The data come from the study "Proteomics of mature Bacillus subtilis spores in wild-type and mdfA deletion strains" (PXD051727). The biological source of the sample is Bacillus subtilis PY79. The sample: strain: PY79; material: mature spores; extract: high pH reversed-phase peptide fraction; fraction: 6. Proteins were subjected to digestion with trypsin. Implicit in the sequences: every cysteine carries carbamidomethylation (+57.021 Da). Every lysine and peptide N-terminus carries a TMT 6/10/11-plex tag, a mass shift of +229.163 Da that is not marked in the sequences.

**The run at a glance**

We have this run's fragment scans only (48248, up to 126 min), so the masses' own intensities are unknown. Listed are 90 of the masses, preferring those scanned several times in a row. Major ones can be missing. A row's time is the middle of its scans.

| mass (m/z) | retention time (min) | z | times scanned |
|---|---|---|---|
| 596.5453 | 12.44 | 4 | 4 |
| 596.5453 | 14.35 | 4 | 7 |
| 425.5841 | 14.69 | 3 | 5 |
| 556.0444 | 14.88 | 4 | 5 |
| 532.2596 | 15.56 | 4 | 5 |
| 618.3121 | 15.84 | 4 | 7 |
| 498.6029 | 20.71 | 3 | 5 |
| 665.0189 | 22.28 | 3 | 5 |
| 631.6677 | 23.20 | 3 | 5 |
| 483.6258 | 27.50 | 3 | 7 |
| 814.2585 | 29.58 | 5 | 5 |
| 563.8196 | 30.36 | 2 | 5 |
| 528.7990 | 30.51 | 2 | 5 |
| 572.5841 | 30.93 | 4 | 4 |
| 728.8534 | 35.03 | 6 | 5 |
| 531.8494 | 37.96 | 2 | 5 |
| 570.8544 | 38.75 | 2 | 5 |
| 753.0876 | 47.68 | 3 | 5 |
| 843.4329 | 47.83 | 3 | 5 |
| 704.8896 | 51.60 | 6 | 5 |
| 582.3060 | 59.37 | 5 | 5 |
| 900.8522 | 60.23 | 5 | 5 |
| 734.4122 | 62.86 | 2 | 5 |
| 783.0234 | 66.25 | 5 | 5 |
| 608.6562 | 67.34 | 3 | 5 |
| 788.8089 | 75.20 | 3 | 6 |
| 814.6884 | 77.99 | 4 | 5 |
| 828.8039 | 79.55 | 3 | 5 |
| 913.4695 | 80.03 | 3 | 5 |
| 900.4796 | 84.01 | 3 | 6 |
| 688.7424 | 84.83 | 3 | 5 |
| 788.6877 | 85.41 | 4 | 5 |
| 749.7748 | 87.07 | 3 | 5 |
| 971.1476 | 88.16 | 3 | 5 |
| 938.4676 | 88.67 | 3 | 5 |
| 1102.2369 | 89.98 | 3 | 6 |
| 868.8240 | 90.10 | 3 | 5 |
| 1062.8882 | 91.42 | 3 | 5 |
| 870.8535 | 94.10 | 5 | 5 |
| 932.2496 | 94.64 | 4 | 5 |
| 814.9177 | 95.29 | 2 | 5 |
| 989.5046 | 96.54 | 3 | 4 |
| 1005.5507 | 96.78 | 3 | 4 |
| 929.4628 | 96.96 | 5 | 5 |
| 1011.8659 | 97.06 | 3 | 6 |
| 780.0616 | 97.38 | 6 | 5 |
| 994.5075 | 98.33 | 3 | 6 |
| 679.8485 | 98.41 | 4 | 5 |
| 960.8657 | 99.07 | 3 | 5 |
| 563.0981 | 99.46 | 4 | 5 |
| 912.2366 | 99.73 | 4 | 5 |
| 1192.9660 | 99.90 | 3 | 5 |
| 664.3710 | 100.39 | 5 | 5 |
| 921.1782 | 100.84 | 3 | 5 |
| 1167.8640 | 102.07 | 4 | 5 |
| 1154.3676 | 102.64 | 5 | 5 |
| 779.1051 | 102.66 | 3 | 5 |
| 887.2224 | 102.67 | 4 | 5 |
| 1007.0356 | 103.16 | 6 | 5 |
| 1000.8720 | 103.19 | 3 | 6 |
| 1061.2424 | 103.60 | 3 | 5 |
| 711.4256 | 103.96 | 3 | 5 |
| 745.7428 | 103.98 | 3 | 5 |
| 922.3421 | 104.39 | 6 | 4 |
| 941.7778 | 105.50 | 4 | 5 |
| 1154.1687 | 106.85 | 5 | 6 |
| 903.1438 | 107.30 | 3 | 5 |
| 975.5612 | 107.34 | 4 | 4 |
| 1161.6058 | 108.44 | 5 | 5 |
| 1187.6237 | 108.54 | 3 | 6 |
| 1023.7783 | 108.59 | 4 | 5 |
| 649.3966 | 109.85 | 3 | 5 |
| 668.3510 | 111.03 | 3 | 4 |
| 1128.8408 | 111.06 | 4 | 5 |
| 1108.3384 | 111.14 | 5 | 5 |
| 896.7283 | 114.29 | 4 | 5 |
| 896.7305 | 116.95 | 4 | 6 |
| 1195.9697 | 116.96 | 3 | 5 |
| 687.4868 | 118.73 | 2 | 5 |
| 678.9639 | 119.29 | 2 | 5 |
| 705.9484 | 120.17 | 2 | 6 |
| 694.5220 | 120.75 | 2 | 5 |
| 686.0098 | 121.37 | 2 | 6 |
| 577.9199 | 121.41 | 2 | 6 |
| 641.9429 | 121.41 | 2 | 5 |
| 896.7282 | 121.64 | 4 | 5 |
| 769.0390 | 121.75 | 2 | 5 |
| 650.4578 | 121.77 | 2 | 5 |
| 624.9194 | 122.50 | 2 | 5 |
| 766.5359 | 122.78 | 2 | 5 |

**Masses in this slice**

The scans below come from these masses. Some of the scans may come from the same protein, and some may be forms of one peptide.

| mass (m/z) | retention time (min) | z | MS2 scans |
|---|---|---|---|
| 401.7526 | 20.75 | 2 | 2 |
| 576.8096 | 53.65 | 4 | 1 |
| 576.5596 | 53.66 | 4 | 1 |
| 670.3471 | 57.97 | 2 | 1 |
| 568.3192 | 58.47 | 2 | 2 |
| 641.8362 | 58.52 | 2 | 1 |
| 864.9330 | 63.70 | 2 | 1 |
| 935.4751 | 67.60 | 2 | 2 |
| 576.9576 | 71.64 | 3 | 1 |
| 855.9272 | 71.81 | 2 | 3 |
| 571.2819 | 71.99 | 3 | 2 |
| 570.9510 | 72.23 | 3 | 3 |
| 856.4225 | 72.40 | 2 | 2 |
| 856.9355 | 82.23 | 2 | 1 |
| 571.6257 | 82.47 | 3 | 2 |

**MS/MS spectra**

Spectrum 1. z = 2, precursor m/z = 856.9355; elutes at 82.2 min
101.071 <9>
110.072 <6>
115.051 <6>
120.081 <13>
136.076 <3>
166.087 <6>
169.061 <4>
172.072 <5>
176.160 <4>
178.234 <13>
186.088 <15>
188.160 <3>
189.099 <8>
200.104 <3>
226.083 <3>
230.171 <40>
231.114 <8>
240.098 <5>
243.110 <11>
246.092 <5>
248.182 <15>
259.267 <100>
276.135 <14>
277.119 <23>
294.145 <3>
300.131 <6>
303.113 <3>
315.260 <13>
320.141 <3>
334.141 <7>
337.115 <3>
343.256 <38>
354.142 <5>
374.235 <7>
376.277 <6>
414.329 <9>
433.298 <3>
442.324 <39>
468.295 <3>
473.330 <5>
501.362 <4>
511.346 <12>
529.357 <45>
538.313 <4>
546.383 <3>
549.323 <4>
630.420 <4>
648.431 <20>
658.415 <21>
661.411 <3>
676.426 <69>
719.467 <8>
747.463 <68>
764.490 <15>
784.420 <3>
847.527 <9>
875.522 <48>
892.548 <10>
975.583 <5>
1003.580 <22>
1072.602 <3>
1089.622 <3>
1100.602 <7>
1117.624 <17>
Fragment annotation: 166.087 (y1+ +F); 294.145 (y2+ +Q); 343.256 (b1+ +L); 442.324 (b2+ +V); 529.357 (b3+ +S); 676.426 (b4+ +F); 747.463 (b5+ +A); 875.522 (b6+ +Q); 1003.580 (b7+ +Q); 1117.624 (b8+ +N); 276.135 (y2-H2O+); 277.119 (y2-NH3+); 334.141 (y3-NH3+); 511.346 (b3-H2O+); 658.415 (b4-H2O+); 1100.602 (b8-NH3+); 315.260 (a1+); 414.329 (a2+); 501.362 (a3+); 648.431 (a4+); 719.467 (a5+); 847.527 (a6+); 975.583 (a7+); 1089.622 (a8+); 115.051 (int(GG)); 172.072 (int(GGG)); 186.088 (int(GQ)); 200.104 (int(AQ)); 243.110 (int(QN)); 246.092 (int(NM)); 300.131 (int(GGGQ)); 303.113 (int(NMG)); 101.071 (immonium Q); 120.081 (immonium F); 230.171 (cleaved tag)
Proposed peptide: LVSFAQQNMGGGQF
ID confidence: 99%
Protein: Small, acid-soluble spore protein A (sspA, P04831)

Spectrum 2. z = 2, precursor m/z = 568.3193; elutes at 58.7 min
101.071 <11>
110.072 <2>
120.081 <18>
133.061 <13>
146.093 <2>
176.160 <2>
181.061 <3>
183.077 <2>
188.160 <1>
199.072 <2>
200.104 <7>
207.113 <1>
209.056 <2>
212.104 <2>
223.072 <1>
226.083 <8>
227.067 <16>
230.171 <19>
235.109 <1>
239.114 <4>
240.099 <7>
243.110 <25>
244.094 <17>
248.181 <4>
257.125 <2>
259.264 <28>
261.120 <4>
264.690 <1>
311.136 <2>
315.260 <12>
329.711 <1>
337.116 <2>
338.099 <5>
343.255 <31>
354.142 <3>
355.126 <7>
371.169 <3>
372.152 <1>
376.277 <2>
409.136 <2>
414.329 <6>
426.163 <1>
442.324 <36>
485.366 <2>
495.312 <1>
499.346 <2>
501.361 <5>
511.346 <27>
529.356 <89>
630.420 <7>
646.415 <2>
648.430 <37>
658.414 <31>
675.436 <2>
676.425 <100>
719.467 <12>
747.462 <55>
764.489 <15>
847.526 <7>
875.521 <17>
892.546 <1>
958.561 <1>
Against scan 1, this peptide measures about 577.23 Da lighter. Recurring here: that scan's b1+, b2+, b3+, b4+, b5+ and b6+.
Fragment annotation: 133.061 (y1+ +N); 261.120 (y2+ +Q); 343.255 (b1+ +L); 442.324 (b2+ +V); 529.356 (b3+ +S); 676.425 (b4+ +F); 747.462 (b5+ +A); 875.521 (b6+ +Q); 243.110 (y2-H2O+); 244.094 (y2-NH3+); 371.169 (y3-H2O+); 372.152 (y3-NH3+); 511.346 (b3-H2O+); 658.414 (b4-H2O+); 315.260 (a1+); 414.329 (a2+); 501.361 (a3+); 648.430 (a4+); 719.467 (a5+); 847.526 (a6+); 200.104 (int(AQ)); 207.113 (int(SF-CO)); 235.109 (int(SF)); 257.125 (int(QQ)); 101.071 (immonium Q); 120.081 (immonium F); 230.171 (cleaved tag)
Proposed peptide: LVSFAQQN
ID confidence: 99%
Protein: Small, acid-soluble spore protein A (sspA, P04831) (or a close relative)

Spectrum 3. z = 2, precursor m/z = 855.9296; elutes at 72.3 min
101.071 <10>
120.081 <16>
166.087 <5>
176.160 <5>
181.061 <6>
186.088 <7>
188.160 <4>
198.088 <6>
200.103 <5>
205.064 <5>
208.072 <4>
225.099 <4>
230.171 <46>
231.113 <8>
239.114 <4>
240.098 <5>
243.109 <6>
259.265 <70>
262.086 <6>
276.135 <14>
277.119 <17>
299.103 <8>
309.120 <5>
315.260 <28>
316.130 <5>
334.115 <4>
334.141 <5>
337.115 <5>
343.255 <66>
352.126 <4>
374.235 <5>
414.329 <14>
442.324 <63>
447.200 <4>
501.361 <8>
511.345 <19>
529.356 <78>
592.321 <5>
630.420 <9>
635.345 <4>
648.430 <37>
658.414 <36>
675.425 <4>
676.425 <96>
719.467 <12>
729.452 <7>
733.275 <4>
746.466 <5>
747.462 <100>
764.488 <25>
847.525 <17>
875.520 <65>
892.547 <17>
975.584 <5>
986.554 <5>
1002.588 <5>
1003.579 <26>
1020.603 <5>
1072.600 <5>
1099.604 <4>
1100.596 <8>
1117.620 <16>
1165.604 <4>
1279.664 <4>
Fragment annotation: none made
Proposed peptide: unidentified

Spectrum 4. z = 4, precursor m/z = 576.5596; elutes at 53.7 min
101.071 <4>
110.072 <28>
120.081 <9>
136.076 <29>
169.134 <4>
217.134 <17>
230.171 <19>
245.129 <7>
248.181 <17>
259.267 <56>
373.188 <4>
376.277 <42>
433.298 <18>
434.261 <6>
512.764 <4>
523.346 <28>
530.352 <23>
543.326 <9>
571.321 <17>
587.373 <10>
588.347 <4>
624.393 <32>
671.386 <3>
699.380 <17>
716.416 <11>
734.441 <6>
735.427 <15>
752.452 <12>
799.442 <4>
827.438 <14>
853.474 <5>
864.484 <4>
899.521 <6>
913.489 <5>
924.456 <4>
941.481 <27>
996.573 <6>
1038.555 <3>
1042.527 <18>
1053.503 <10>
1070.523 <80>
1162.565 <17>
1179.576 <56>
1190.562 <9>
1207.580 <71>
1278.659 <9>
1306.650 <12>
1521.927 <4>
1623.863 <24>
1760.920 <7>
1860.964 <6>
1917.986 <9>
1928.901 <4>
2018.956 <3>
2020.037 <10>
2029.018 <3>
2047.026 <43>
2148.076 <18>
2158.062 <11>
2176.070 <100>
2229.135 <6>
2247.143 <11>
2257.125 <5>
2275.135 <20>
Fragment annotation: 376.277 (y1+ +K); 523.346 (y2+ +F); 624.393 (y3+ +T); 752.452 (y4+ +Q); 899.521 (y5+ +F); 996.573 (y6+ +P); 434.261 (b2+ +FG); 571.321 (b3+ +H); 699.380 (b4+ +Q); 827.438 (b5+ +Q); 941.481 (b6+ +N); 1070.523 (b7+ +E); 1207.580 (b8+ +H); 1306.650 (b9+ +V); 734.441 (y4-H2O+); 735.427 (y4-NH3+); 924.456 (b6-NH3+); 1053.503 (b7-NH3+); 1190.562 (b8-NH3+); 543.326 (a3+); 671.386 (a4+); 799.442 (a5+); 913.489 (a6+); 1042.527 (a7+); 1278.659 (a9+); 217.134 (int(PF-CO)); 245.129 (int(PF)); 373.188 (int(PFQ)); 101.071 (immonium Q); 110.072 (immonium H); 120.081 (immonium F); 230.171 (cleaved tag)
Proposed peptide: FGHQQNEHVPFQTFK via the M+1 peak
ID confidence: 99%
Protein: Threonine--tRNA ligase 2 (thrZ, P18256)

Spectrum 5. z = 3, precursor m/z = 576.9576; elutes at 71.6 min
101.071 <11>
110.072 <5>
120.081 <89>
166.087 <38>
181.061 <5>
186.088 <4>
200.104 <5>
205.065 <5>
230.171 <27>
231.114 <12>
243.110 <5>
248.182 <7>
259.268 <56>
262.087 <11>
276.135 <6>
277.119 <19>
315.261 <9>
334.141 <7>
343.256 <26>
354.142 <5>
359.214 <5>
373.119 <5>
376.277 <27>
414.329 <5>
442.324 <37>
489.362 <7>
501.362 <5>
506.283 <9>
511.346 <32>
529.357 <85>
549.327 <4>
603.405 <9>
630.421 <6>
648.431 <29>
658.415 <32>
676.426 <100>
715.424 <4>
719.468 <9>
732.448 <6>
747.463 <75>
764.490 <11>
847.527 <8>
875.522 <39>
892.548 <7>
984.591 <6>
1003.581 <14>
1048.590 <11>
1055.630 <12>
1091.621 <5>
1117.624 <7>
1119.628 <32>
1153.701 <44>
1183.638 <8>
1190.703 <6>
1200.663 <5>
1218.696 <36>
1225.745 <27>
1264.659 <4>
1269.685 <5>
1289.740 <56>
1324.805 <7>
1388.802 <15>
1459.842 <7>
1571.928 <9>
Against scan 1, this peptide measures about 15.99 Da heavier. Shared peaks include scan 1's b2+, b3+, b4+, b5+, b6+, b7+, b8+ and y1+.
Fragment annotation: 166.087 (y1+ +F); 343.256 (b1+ +L); 442.324 (b2+ +V); 529.357 (b3+ +S); 676.426 (b4+ +F); 747.463 (b5+ +A); 875.522 (b6+ +Q); 1003.581 (b7+ +Q); 1117.624 (b8+ +N); 1264.659 (b9+ +M(+15.99)); 276.135 (y2-H2O+); 277.119 (y2-NH3+); 334.141 (y3-NH3+); 511.346 (b3-H2O+); 658.415 (b4-H2O+); 1200.663 (b9-CH4SO+); 315.261 (a1+); 414.329 (a2+); 501.362 (a3+); 648.431 (a4+); 719.468 (a5+); 847.527 (a6+); 186.088 (int(GQ)); 200.104 (int(AQ)); 205.065 (int(M(+15.99)G)); 243.110 (int(QN)); 262.087 (int(NM(+15.99))); 101.071 (immonium Q); 120.081 (immonium F); 230.171 (cleaved tag)
Proposed peptide: LVSFAQQNM(+15.99)GGGQF
ID confidence: 99%
Protein: Small, acid-soluble spore protein A (sspA, P04831)
Probably mixed in: KGM(+15.99)EQAVAVAIENLK [z=4] - 376.277 (y1+); 489.362 (y2+); 603.405 (y3+); 732.448 (y4+); 1048.590 (b5+); 1119.628 (b6+); 1218.696 (b7+); 1289.740 (b8+); 1388.802 (b9+); 1459.842 (b10+)

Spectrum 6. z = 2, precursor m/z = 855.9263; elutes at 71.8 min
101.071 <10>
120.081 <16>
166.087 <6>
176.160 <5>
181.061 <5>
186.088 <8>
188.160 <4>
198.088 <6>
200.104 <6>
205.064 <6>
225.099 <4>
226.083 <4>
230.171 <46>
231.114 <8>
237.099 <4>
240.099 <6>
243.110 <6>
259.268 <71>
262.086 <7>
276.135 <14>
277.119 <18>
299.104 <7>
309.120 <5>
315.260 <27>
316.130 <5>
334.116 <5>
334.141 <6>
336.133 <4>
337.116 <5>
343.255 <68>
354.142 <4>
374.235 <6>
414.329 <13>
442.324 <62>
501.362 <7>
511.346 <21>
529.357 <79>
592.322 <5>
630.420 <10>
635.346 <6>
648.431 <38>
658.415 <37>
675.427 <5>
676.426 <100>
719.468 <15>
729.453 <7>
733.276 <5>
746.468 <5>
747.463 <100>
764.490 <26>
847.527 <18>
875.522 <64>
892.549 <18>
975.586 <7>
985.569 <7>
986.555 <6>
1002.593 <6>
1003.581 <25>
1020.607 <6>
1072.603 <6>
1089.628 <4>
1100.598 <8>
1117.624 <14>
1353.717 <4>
Fragment annotation: none made
Proposed peptide: not identified

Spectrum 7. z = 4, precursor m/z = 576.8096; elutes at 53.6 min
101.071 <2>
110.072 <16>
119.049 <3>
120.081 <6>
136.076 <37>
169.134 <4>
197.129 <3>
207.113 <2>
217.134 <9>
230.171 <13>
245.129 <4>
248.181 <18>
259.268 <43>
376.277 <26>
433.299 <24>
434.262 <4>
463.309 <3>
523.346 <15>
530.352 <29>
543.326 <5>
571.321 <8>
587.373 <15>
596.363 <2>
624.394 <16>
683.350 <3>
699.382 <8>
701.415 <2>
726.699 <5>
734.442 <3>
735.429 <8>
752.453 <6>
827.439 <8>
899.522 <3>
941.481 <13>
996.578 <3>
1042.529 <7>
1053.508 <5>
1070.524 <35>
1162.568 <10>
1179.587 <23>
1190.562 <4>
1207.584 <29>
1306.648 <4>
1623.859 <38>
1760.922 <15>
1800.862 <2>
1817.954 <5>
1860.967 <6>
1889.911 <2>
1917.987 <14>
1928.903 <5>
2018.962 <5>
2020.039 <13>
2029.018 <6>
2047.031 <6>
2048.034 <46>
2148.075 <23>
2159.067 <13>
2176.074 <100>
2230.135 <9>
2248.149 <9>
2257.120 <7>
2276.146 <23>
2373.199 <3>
Fragment annotation: 376.277 (y1+ +K); 523.346 (y2+ +F); 624.394 (y3+ +T); 752.453 (y4+ +Q); 899.522 (y5+ +F); 996.578 (y6+ +P); 434.262 (b2+ +FG); 571.321 (b3+ +H); 699.382 (b4+ +Q); 827.439 (b5+ +Q); 941.481 (b6+ +N); 1070.524 (b7+ +E); 1207.584 (b8+ +H); 1306.648 (b9+ +V); 734.442 (y4-H2O+); 735.429 (y4-NH3+); 1053.508 (b7-NH3+); 1190.562 (b8-NH3+); 543.326 (a3+); 1042.529 (a7+); 1179.587 (a8+); 101.071 (immonium Q); 110.072 (immonium H); 120.081 (immonium F); 230.171 (cleaved tag)
Proposed peptide: FGHQQNEHVPFQTFK via the M+2 peak
ID confidence: 99%
Protein: Threonine--tRNA ligase 2 (thrZ, P18256)

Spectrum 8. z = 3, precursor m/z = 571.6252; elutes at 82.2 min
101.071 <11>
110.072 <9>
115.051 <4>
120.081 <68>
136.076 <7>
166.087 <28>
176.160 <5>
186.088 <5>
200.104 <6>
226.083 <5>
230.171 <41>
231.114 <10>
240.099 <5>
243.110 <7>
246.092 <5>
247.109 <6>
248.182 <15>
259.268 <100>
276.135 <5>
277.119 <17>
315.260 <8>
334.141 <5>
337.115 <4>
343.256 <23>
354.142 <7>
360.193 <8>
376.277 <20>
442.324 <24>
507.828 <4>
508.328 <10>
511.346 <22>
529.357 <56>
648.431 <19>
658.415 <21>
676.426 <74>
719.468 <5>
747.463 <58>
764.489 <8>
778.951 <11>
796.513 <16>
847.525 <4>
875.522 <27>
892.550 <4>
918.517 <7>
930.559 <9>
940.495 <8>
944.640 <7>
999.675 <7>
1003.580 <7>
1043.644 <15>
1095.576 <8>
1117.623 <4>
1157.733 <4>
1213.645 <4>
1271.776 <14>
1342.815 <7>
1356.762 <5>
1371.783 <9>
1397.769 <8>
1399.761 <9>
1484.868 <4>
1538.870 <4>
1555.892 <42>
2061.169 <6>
Same neutral mass as scan 1, at another charge and at about the same time. The peaks in common include scan 1's b2+, b3+, b4+, b5+, b6+, b7+, b8+ and y1+.
Fragment annotation: 166.087 (y1+ +F); 343.256 (b1+ +L); 442.324 (b2+ +V); 529.357 (b3+ +S); 676.426 (b4+ +F); 747.463 (b5+ +A); 875.522 (b6+ +Q); 1003.580 (b7+ +Q); 1117.623 (b8+ +N); 276.135 (y2-H2O+); 277.119 (y2-NH3+); 334.141 (y3-NH3+); 511.346 (b3-H2O+); 658.415 (b4-H2O+); 315.260 (a1+); 648.431 (a4+); 719.468 (a5+); 847.525 (a6+); 115.051 (int(GG)); 186.088 (int(GQ)); 200.104 (int(AQ)); 243.110 (int(QN)); 246.092 (int(NM)); 101.071 (immonium Q); 120.081 (immonium F); 230.171 (cleaved tag)
Proposed peptide: LVSFAQQNMGGGQF
ID confidence: 99%
Protein: Small, acid-soluble spore protein A (sspA, P04831)

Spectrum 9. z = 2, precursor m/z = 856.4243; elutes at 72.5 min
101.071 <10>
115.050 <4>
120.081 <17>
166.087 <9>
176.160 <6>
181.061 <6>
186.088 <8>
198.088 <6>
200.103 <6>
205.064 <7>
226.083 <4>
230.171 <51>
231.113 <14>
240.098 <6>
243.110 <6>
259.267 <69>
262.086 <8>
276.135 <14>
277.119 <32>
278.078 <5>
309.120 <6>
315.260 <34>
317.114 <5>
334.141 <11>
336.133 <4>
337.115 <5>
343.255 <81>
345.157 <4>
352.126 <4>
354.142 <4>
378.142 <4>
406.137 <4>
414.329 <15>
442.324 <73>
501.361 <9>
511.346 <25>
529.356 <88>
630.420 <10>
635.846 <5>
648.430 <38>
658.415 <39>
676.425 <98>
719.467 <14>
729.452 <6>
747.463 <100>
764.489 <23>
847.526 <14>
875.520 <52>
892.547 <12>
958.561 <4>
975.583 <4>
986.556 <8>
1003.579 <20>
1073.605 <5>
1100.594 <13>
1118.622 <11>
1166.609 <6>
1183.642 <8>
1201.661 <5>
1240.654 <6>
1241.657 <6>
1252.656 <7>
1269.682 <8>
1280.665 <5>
Against scan 5, the neutral mass is about 17.02 Da lighter. Recurring here: scan 5's b1+, b2+, b3+, b4+, b5+, b6+, b7+ and y1+. Shifted by that mass: that scan's b8+ to 1100.594.
Fragment annotation: 166.087 (y1+ +F); 343.255 (b1+ +L); 442.324 (b2+ +V); 529.356 (b3+ +S); 676.425 (b4+ +F); 747.463 (b5+ +A); 875.520 (b6+ +Q); 1003.579 (b7+ +Q); 1100.594 (b8+ +N(-17.03)); 276.135 (y2-H2O+); 277.119 (y2-NH3+); 334.141 (y3-NH3+); 511.346 (b3-H2O+); 658.415 (b4-H2O+); 729.452 (b5-H2O+); 986.556 (b7-NH3+); 1183.642 (b9-CH4SO+); 1240.654 (b10-CH4SO+); 315.260 (a1+); 414.329 (a2+); 501.361 (a3+); 648.430 (a4+); 719.467 (a5+); 847.526 (a6+); 975.583 (a7+); 115.050 (int(GG)); 186.088 (int(GQ)); 198.088 (int(QN(-17.03)-CO)); 200.103 (int(AQ)); 205.064 (int(M(+15.99)G)); 226.083 (int(QN(-17.03))); 243.110 (int(GGQ)); 262.086 (int(M(+15.99)GG)); 354.142 (int(QQN(-17.03))); 101.071 (immonium Q); 120.081 (immonium F); 230.171 (cleaved tag); 1241.657 (b10-CH4SO+ M+1)
Proposed peptide: LVSFAQQN(-17.03)M(+15.99)GGGQF
ID confidence: 70%
Protein: Small, acid-soluble spore protein A (sspA, P04831), if the peptide is right

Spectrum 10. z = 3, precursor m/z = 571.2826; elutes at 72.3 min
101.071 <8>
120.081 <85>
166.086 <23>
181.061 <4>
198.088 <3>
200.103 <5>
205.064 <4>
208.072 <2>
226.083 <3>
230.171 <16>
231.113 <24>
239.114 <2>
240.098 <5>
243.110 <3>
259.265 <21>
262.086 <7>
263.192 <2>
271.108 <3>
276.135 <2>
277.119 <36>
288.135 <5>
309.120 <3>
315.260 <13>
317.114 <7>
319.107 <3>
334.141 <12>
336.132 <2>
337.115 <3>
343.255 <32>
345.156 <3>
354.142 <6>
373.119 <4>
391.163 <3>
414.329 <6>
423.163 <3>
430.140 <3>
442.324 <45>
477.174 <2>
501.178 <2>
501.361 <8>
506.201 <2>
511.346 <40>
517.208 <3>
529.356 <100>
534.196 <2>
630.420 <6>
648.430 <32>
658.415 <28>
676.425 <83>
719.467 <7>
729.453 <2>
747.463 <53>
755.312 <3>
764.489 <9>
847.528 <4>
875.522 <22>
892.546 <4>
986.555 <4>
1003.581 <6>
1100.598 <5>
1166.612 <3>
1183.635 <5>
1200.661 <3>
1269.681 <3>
Compared with scan 5, the neutral mass is about 17.03 Da lighter. The peaks in common include scan 5's b1+, b2+, b3+, b4+, b5+, b6+, b7+ and y1+. Moved by the same mass: scan 5's b8+ to 1100.598.
Fragment annotation: 166.086 (y1+ +F); 343.255 (b1+ +L); 442.324 (b2+ +V); 529.356 (b3+ +S); 676.425 (b4+ +F); 747.463 (b5+ +A); 875.522 (b6+ +Q); 1003.581 (b7+ +Q); 1100.598 (b8+ +N(-17.03)); 276.135 (y2-H2O+); 277.119 (y2-NH3+); 334.141 (y3-NH3+); 391.163 (y4-NH3+); 511.346 (b3-H2O+); 658.415 (b4-H2O+); 729.453 (b5-H2O+); 986.555 (b7-NH3+); 1183.635 (b9-CH4SO+); 315.260 (a1+); 414.329 (a2+); 501.361 (a3+); 648.430 (a4+); 719.467 (a5+); 847.528 (a6+); 198.088 (int(QN(-17.03)-CO)); 200.103 (int(AQ)); 205.064 (int(M(+15.99)G)); 226.083 (int(QN(-17.03))); 243.110 (int(GGQ)); 262.086 (int(M(+15.99)GG)); 319.107 (int(M(+15.99)GGG)); 354.142 (int(QQN(-17.03))); 373.119 (int(QN(-17.03)M(+15.99))); 430.140 (int(QN(-17.03)M(+15.99)G)); 501.178 (int(QQN(-17.03)M(+15.99))); 101.071 (immonium Q); 120.081 (immonium F); 230.171 (cleaved tag)
Proposed peptide: LVSFAQQN(-17.03)M(+15.99)GGGQF
ID confidence: 55%
Alternative assignments: LVSFAQQNM(+15.99)GGGQ(-17.03)F 5%; LVSFAQQ(-17.03)NM(+15.99)GGGQF 5%
The doubt is over which residue is modified.
Protein: Small, acid-soluble spore protein A (sspA, P04831), if the peptide is right

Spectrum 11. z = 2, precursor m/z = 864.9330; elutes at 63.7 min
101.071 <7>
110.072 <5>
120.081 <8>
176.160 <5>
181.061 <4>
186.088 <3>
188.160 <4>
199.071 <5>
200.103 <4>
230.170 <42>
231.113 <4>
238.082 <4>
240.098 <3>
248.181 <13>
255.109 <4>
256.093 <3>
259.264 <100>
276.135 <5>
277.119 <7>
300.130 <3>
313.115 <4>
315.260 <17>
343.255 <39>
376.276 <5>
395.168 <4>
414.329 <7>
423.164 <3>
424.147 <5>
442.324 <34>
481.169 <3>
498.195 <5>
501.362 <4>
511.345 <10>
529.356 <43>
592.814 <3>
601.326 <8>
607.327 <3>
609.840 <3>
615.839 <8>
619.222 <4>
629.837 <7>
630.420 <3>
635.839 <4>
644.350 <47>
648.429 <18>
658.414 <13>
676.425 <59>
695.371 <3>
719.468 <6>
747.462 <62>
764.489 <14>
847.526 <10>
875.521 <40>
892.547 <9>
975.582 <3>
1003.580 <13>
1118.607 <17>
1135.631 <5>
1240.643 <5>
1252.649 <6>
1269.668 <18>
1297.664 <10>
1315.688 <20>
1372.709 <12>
Same neutral mass as scan 5, at another charge, but 8 min earlier. Recurring here: that scan's b1+, b2+, b3+, b4+, b5+, b6+ and b7+.
Fragment annotation: 343.255 (b1+ +L); 442.324 (b2+ +V); 529.356 (b3+ +S); 676.425 (b4+ +F); 747.462 (b5+ +A); 875.521 (b6+ +Q); 1003.580 (b7+ +Q); 276.135 (y2-H2O+); 277.119 (y2-NH3+); 511.345 (b3-H2O+); 658.414 (b4-H2O+); 315.260 (a1+); 414.329 (a2+); 501.362 (a3+); 648.429 (a4+); 719.468 (a5+); 847.526 (a6+); 975.582 (a7+); 186.088 (int(GQ)); 200.103 (int(AQ)); 300.130 (int(GGGQ)); 101.071 (immonium Q); 120.081 (immonium F); 230.170 (cleaved tag)
Proposed peptide: LVSFAQQNM(+15.99)GGGQF
ID confidence: 99%
Protein: Small, acid-soluble spore protein A (sspA, P04831)

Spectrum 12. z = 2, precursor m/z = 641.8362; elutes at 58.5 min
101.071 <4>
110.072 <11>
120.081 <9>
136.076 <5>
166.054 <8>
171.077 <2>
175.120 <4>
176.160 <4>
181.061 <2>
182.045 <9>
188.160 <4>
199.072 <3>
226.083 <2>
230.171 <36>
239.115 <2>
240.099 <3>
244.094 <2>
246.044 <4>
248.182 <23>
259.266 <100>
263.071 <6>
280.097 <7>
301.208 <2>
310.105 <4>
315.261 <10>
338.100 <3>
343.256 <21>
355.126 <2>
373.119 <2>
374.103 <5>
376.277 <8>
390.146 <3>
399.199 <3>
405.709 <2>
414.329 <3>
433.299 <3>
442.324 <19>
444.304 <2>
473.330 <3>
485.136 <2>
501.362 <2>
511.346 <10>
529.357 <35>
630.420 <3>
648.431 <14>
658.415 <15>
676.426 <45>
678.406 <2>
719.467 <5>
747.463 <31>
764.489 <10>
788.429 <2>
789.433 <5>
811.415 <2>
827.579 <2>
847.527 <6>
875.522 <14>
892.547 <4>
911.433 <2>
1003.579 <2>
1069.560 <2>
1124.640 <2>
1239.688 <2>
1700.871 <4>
Compared with scan 5, the neutral mass is about 446.19 Da lighter. Shared peaks include scan 5's b1+, b2+, b3+, b4+, b5+, b6+ and b7+.
Fragment annotation: 166.054 (y1+ +M(+15.99)); 280.097 (y2+ +N); 343.256 (b1+ +L); 442.324 (b2+ +V); 529.357 (b3+ +S); 676.426 (b4+ +F); 747.463 (b5+ +A); 875.522 (b6+ +Q); 1003.579 (b7+ +Q); 263.071 (y2-NH3+); 390.146 (y3-H2O+); 511.346 (b3-H2O+); 658.415 (b4-H2O+); 315.261 (a1+); 414.329 (a2+); 501.362 (a3+); 648.431 (a4+); 719.467 (a5+); 847.527 (a6+); 101.071 (immonium Q); 120.081 (immonium F); 230.171 (cleaved tag)
Proposed peptide: LVSFAQQNM(+15.99)
ID confidence: 99%
Protein: Small, acid-soluble spore protein A (sspA, P04831) (or a close relative)

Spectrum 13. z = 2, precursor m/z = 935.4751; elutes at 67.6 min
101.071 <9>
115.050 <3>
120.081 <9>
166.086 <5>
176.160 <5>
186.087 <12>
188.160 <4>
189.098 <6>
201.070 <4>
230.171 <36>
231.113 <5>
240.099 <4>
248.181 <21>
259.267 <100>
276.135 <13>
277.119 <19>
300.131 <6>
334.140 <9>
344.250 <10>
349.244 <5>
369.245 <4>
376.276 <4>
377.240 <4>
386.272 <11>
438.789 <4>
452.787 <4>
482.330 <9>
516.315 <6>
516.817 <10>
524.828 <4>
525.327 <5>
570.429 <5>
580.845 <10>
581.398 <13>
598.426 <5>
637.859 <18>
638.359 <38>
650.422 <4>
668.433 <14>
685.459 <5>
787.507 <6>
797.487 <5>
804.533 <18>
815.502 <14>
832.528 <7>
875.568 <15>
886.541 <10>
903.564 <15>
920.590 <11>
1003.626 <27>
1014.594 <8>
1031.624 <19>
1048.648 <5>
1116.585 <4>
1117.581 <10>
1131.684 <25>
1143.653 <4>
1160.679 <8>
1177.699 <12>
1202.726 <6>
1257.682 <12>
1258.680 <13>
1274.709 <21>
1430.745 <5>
Fragment annotation: 166.086 (y1+ +F); 386.272 (b1+ +R); 598.426 (b3+ +LV); 685.459 (b4+ +S); 832.528 (b5+ +F); 903.564 (b6+ +A); 1274.709 (b9+ +EQN); 637.859 (b9++); 276.135 (y2-H2O+); 277.119 (y2-NH3+); 334.140 (y3-NH3+); 482.330 (b2-NH3+); 581.398 (b3-NH3+); 668.433 (b4-NH3+); 815.502 (b5-NH3+); 886.541 (b6-NH3+); 1014.594 (b7-H2O+); 1257.682 (b9-NH3+); 570.429 (a3+); 804.533 (a5+); 875.568 (a6+); 300.131 (int(GGGQ)); 101.071 (immonium Q); 120.081 (immonium F); 230.171 (cleaved tag); 1258.680 (b9-NH3+ M+1)
Proposed peptide: RLVSFAEQNMGGGQF
ID confidence: 90%
Alternative assignments: RLVSFAQENMGGGQF 10%
These differ by one swap of neighbours.
Protein: Small, acid-soluble spore protein A (sspA, P04831) (or a close relative)

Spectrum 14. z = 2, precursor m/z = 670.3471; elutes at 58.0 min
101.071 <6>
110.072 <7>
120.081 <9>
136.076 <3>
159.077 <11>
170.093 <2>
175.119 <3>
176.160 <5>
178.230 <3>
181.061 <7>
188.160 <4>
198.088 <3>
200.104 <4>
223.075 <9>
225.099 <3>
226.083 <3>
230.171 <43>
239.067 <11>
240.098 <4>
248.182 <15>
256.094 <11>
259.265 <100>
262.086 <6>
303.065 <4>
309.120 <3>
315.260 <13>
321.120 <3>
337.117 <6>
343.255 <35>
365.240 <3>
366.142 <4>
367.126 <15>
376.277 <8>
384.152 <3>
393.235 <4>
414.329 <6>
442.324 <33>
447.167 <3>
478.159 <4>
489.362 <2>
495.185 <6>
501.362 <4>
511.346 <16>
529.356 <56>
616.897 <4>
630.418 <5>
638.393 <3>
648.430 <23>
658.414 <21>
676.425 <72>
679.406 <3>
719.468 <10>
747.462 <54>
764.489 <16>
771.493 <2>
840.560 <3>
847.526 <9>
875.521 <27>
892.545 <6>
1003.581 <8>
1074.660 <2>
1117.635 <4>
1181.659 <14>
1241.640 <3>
Relative to scan 12, this peptide measures about 57.02 Da heavier. Recurring here: scan 12's b1+, b2+, b3+, b4+, b5+, b6+ and b7+. Moved by the same mass: that scan's y1+ to 223.075 (y2+ here), y2+ to 337.117 (y3+ here).
Fragment annotation: 223.075 (y2+ +M(+15.99)G); 337.117 (y3+ +N); 343.255 (b1+ +L); 442.324 (b2+ +V); 529.356 (b3+ +S); 676.425 (b4+ +F); 747.462 (b5+ +A); 875.521 (b6+ +Q); 1003.581 (b7+ +Q); 159.077 (y2-CH4SO+); 447.167 (y4-H2O+); 511.346 (b3-H2O+); 658.414 (b4-H2O+); 315.260 (a1+); 414.329 (a2+); 501.362 (a3+); 648.430 (a4+); 719.468 (a5+); 847.526 (a6+); 200.104 (int(AQ)); 262.086 (int(NM(+15.99))); 101.071 (immonium Q); 120.081 (immonium F); 230.171 (cleaved tag)
Proposed peptide: LVSFAQQNM(+15.99)G
ID confidence: 99%
Protein: Small, acid-soluble spore protein A (sspA, P04831)

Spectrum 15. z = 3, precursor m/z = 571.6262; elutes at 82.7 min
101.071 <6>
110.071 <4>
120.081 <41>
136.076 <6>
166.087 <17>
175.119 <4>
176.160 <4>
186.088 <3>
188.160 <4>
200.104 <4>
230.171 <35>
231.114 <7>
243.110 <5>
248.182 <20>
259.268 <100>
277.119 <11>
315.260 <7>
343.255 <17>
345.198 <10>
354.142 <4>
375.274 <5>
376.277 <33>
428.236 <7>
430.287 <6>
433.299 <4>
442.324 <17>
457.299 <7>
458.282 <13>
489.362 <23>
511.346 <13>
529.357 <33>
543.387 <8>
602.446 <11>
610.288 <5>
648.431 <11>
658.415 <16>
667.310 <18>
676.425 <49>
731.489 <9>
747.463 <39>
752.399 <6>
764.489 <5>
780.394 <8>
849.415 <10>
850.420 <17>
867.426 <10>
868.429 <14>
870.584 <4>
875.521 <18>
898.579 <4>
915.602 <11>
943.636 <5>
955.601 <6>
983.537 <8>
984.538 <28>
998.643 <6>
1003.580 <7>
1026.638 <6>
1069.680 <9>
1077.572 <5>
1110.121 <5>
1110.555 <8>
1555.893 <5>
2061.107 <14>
Same neutral mass as scan 1, at another charge. Recurring here: that scan's b1+, b2+, b3+, b4+, b5+, b6+, b7+ and y1+.
Fragment annotation: 166.087 (y1+ +F); 343.255 (b1+ +L); 442.324 (b2+ +V); 529.357 (b3+ +S); 676.425 (b4+ +F); 747.463 (b5+ +A); 875.521 (b6+ +Q); 1003.580 (b7+ +Q); 277.119 (y2-NH3+); 511.346 (b3-H2O+); 658.415 (b4-H2O+); 315.260 (a1+); 648.431 (a4+); 243.110 (int(GGQ)); 101.071 (immonium Q); 120.081 (immonium F); 230.171 (cleaved tag)
Proposed peptide: LVSFAQQNMGGGQF
ID confidence: 99%
Protein: Small, acid-soluble spore protein A (sspA, P04831)

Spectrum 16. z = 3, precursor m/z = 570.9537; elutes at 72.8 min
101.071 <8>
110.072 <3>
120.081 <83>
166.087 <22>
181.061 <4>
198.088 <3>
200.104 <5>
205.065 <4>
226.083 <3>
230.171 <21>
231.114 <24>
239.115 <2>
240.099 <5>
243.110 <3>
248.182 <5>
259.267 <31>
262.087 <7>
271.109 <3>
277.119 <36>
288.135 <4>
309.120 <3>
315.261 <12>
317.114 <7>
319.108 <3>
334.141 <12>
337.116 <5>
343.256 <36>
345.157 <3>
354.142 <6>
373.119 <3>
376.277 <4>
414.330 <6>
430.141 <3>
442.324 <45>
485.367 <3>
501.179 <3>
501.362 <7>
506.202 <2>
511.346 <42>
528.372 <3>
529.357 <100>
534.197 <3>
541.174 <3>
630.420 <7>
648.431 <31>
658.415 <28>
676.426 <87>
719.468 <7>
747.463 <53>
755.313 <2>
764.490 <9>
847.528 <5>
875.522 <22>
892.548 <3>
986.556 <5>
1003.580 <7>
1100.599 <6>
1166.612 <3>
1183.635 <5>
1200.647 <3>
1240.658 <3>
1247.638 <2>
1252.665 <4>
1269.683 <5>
Fragment annotation: none made
Proposed peptide: not identified

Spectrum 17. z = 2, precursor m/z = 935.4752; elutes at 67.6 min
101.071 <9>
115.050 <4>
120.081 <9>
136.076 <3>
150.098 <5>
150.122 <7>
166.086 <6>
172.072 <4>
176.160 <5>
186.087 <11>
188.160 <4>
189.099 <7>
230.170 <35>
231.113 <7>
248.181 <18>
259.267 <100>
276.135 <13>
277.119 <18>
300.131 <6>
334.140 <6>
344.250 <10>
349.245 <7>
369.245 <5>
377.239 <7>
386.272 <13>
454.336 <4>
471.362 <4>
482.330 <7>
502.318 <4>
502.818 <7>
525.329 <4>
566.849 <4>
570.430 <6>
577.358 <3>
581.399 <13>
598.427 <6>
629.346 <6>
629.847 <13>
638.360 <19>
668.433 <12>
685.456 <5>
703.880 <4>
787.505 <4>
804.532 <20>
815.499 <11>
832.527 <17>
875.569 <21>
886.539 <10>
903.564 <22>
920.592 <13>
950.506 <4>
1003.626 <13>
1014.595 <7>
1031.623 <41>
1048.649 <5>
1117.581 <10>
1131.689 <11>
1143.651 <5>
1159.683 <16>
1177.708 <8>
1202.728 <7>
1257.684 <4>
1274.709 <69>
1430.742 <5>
Same precursor as scan 13 and at about the same time. The peaks in common include that scan's b1+, b3+, b4+, b5+, b6+, b9+ and y1+.
Fragment annotation: 166.086 (y1+ +F); 386.272 (b1+ +R); 598.427 (b3+ +LV); 685.456 (b4+ +S); 832.527 (b5+ +F); 903.564 (b6+ +A); 1274.709 (b9+ +EQN); 276.135 (y2-H2O+); 277.119 (y2-NH3+); 334.140 (y3-NH3+); 482.330 (b2-NH3+); 581.399 (b3-NH3+); 668.433 (b4-NH3+); 815.499 (b5-NH3+); 886.539 (b6-NH3+); 1014.595 (b7-H2O+); 1257.684 (b9-NH3+); 629.346 (b9-NH3++); 471.362 (a2+); 570.430 (a3+); 804.532 (a5+); 875.569 (a6+); 172.072 (int(GGG)); 300.131 (int(GGGQ)); 101.071 (immonium Q); 120.081 (immonium F); 230.170 (cleaved tag)
Proposed peptide: RLVSFAEQNMGGGQF
ID confidence: 98%
Protein: Small, acid-soluble spore protein A (sspA, P04831) (or a close relative)

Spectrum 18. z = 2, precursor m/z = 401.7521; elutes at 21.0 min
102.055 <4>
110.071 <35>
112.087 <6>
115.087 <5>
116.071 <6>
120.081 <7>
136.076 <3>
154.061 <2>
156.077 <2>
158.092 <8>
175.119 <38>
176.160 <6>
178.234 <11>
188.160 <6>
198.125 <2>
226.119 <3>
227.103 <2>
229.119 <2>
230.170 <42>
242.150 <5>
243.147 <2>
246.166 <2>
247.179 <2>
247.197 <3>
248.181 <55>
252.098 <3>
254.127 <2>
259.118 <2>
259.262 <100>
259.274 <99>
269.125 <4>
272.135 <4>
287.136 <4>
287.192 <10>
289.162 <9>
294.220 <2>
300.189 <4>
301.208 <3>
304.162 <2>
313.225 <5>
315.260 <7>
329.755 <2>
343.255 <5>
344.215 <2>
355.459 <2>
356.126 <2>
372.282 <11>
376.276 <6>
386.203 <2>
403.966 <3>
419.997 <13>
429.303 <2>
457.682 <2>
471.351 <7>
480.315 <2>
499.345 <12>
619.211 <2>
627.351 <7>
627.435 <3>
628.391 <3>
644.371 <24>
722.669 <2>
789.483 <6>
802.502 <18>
Fragment annotation: none made
Proposed peptide: not identified

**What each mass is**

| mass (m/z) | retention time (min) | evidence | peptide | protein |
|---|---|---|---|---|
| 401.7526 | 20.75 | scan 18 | unassigned | - |
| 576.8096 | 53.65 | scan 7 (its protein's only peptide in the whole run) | FGHQQNEHVPFQTFK via the M+2 peak | thrZ (rests on one peptide) |
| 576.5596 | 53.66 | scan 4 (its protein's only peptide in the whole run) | FGHQQNEHVPFQTFK via the M+1 peak | thrZ (rests on one peptide) |
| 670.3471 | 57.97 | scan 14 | LVSFAQQNM(+15.99)G | sspA |
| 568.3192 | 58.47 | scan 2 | LVSFAQQN | sspA (or a close relative) |
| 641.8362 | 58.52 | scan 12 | LVSFAQQNM(+15.99) | sspA (or a close relative) |
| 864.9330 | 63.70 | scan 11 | LVSFAQQNM(+15.99)GGGQF | sspA |
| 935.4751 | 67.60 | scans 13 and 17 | RLVSFAEQNMGGGQF | sspA (or a close relative) |
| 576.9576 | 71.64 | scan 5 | LVSFAQQNM(+15.99)GGGQF | sspA |
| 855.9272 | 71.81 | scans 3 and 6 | unassigned | - |
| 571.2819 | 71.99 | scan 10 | LVSFAQQN(-17.03)M(+15.99)GGGQF (uncertain) | sspA, if the peptide is right |
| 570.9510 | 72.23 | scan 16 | unassigned | - |
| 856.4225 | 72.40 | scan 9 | LVSFAQQN(-17.03)M(+15.99)GGGQF (uncertain) | sspA, if the peptide is right |
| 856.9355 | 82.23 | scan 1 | LVSFAQQNMGGGQF | sspA |
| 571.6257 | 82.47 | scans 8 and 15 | LVSFAQQNMGGGQF | sspA |

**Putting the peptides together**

- Scans 1, 2, 5, 8, 11, 12, 13, 14, 15 and 17: 5 peptides of Small, acid-soluble spore protein A (sspA, P04831). These scans cover residues 55-69 of its 69 residues. 3 of the peptides could also come from a close relative. Scans 9 and 10 may belong here too.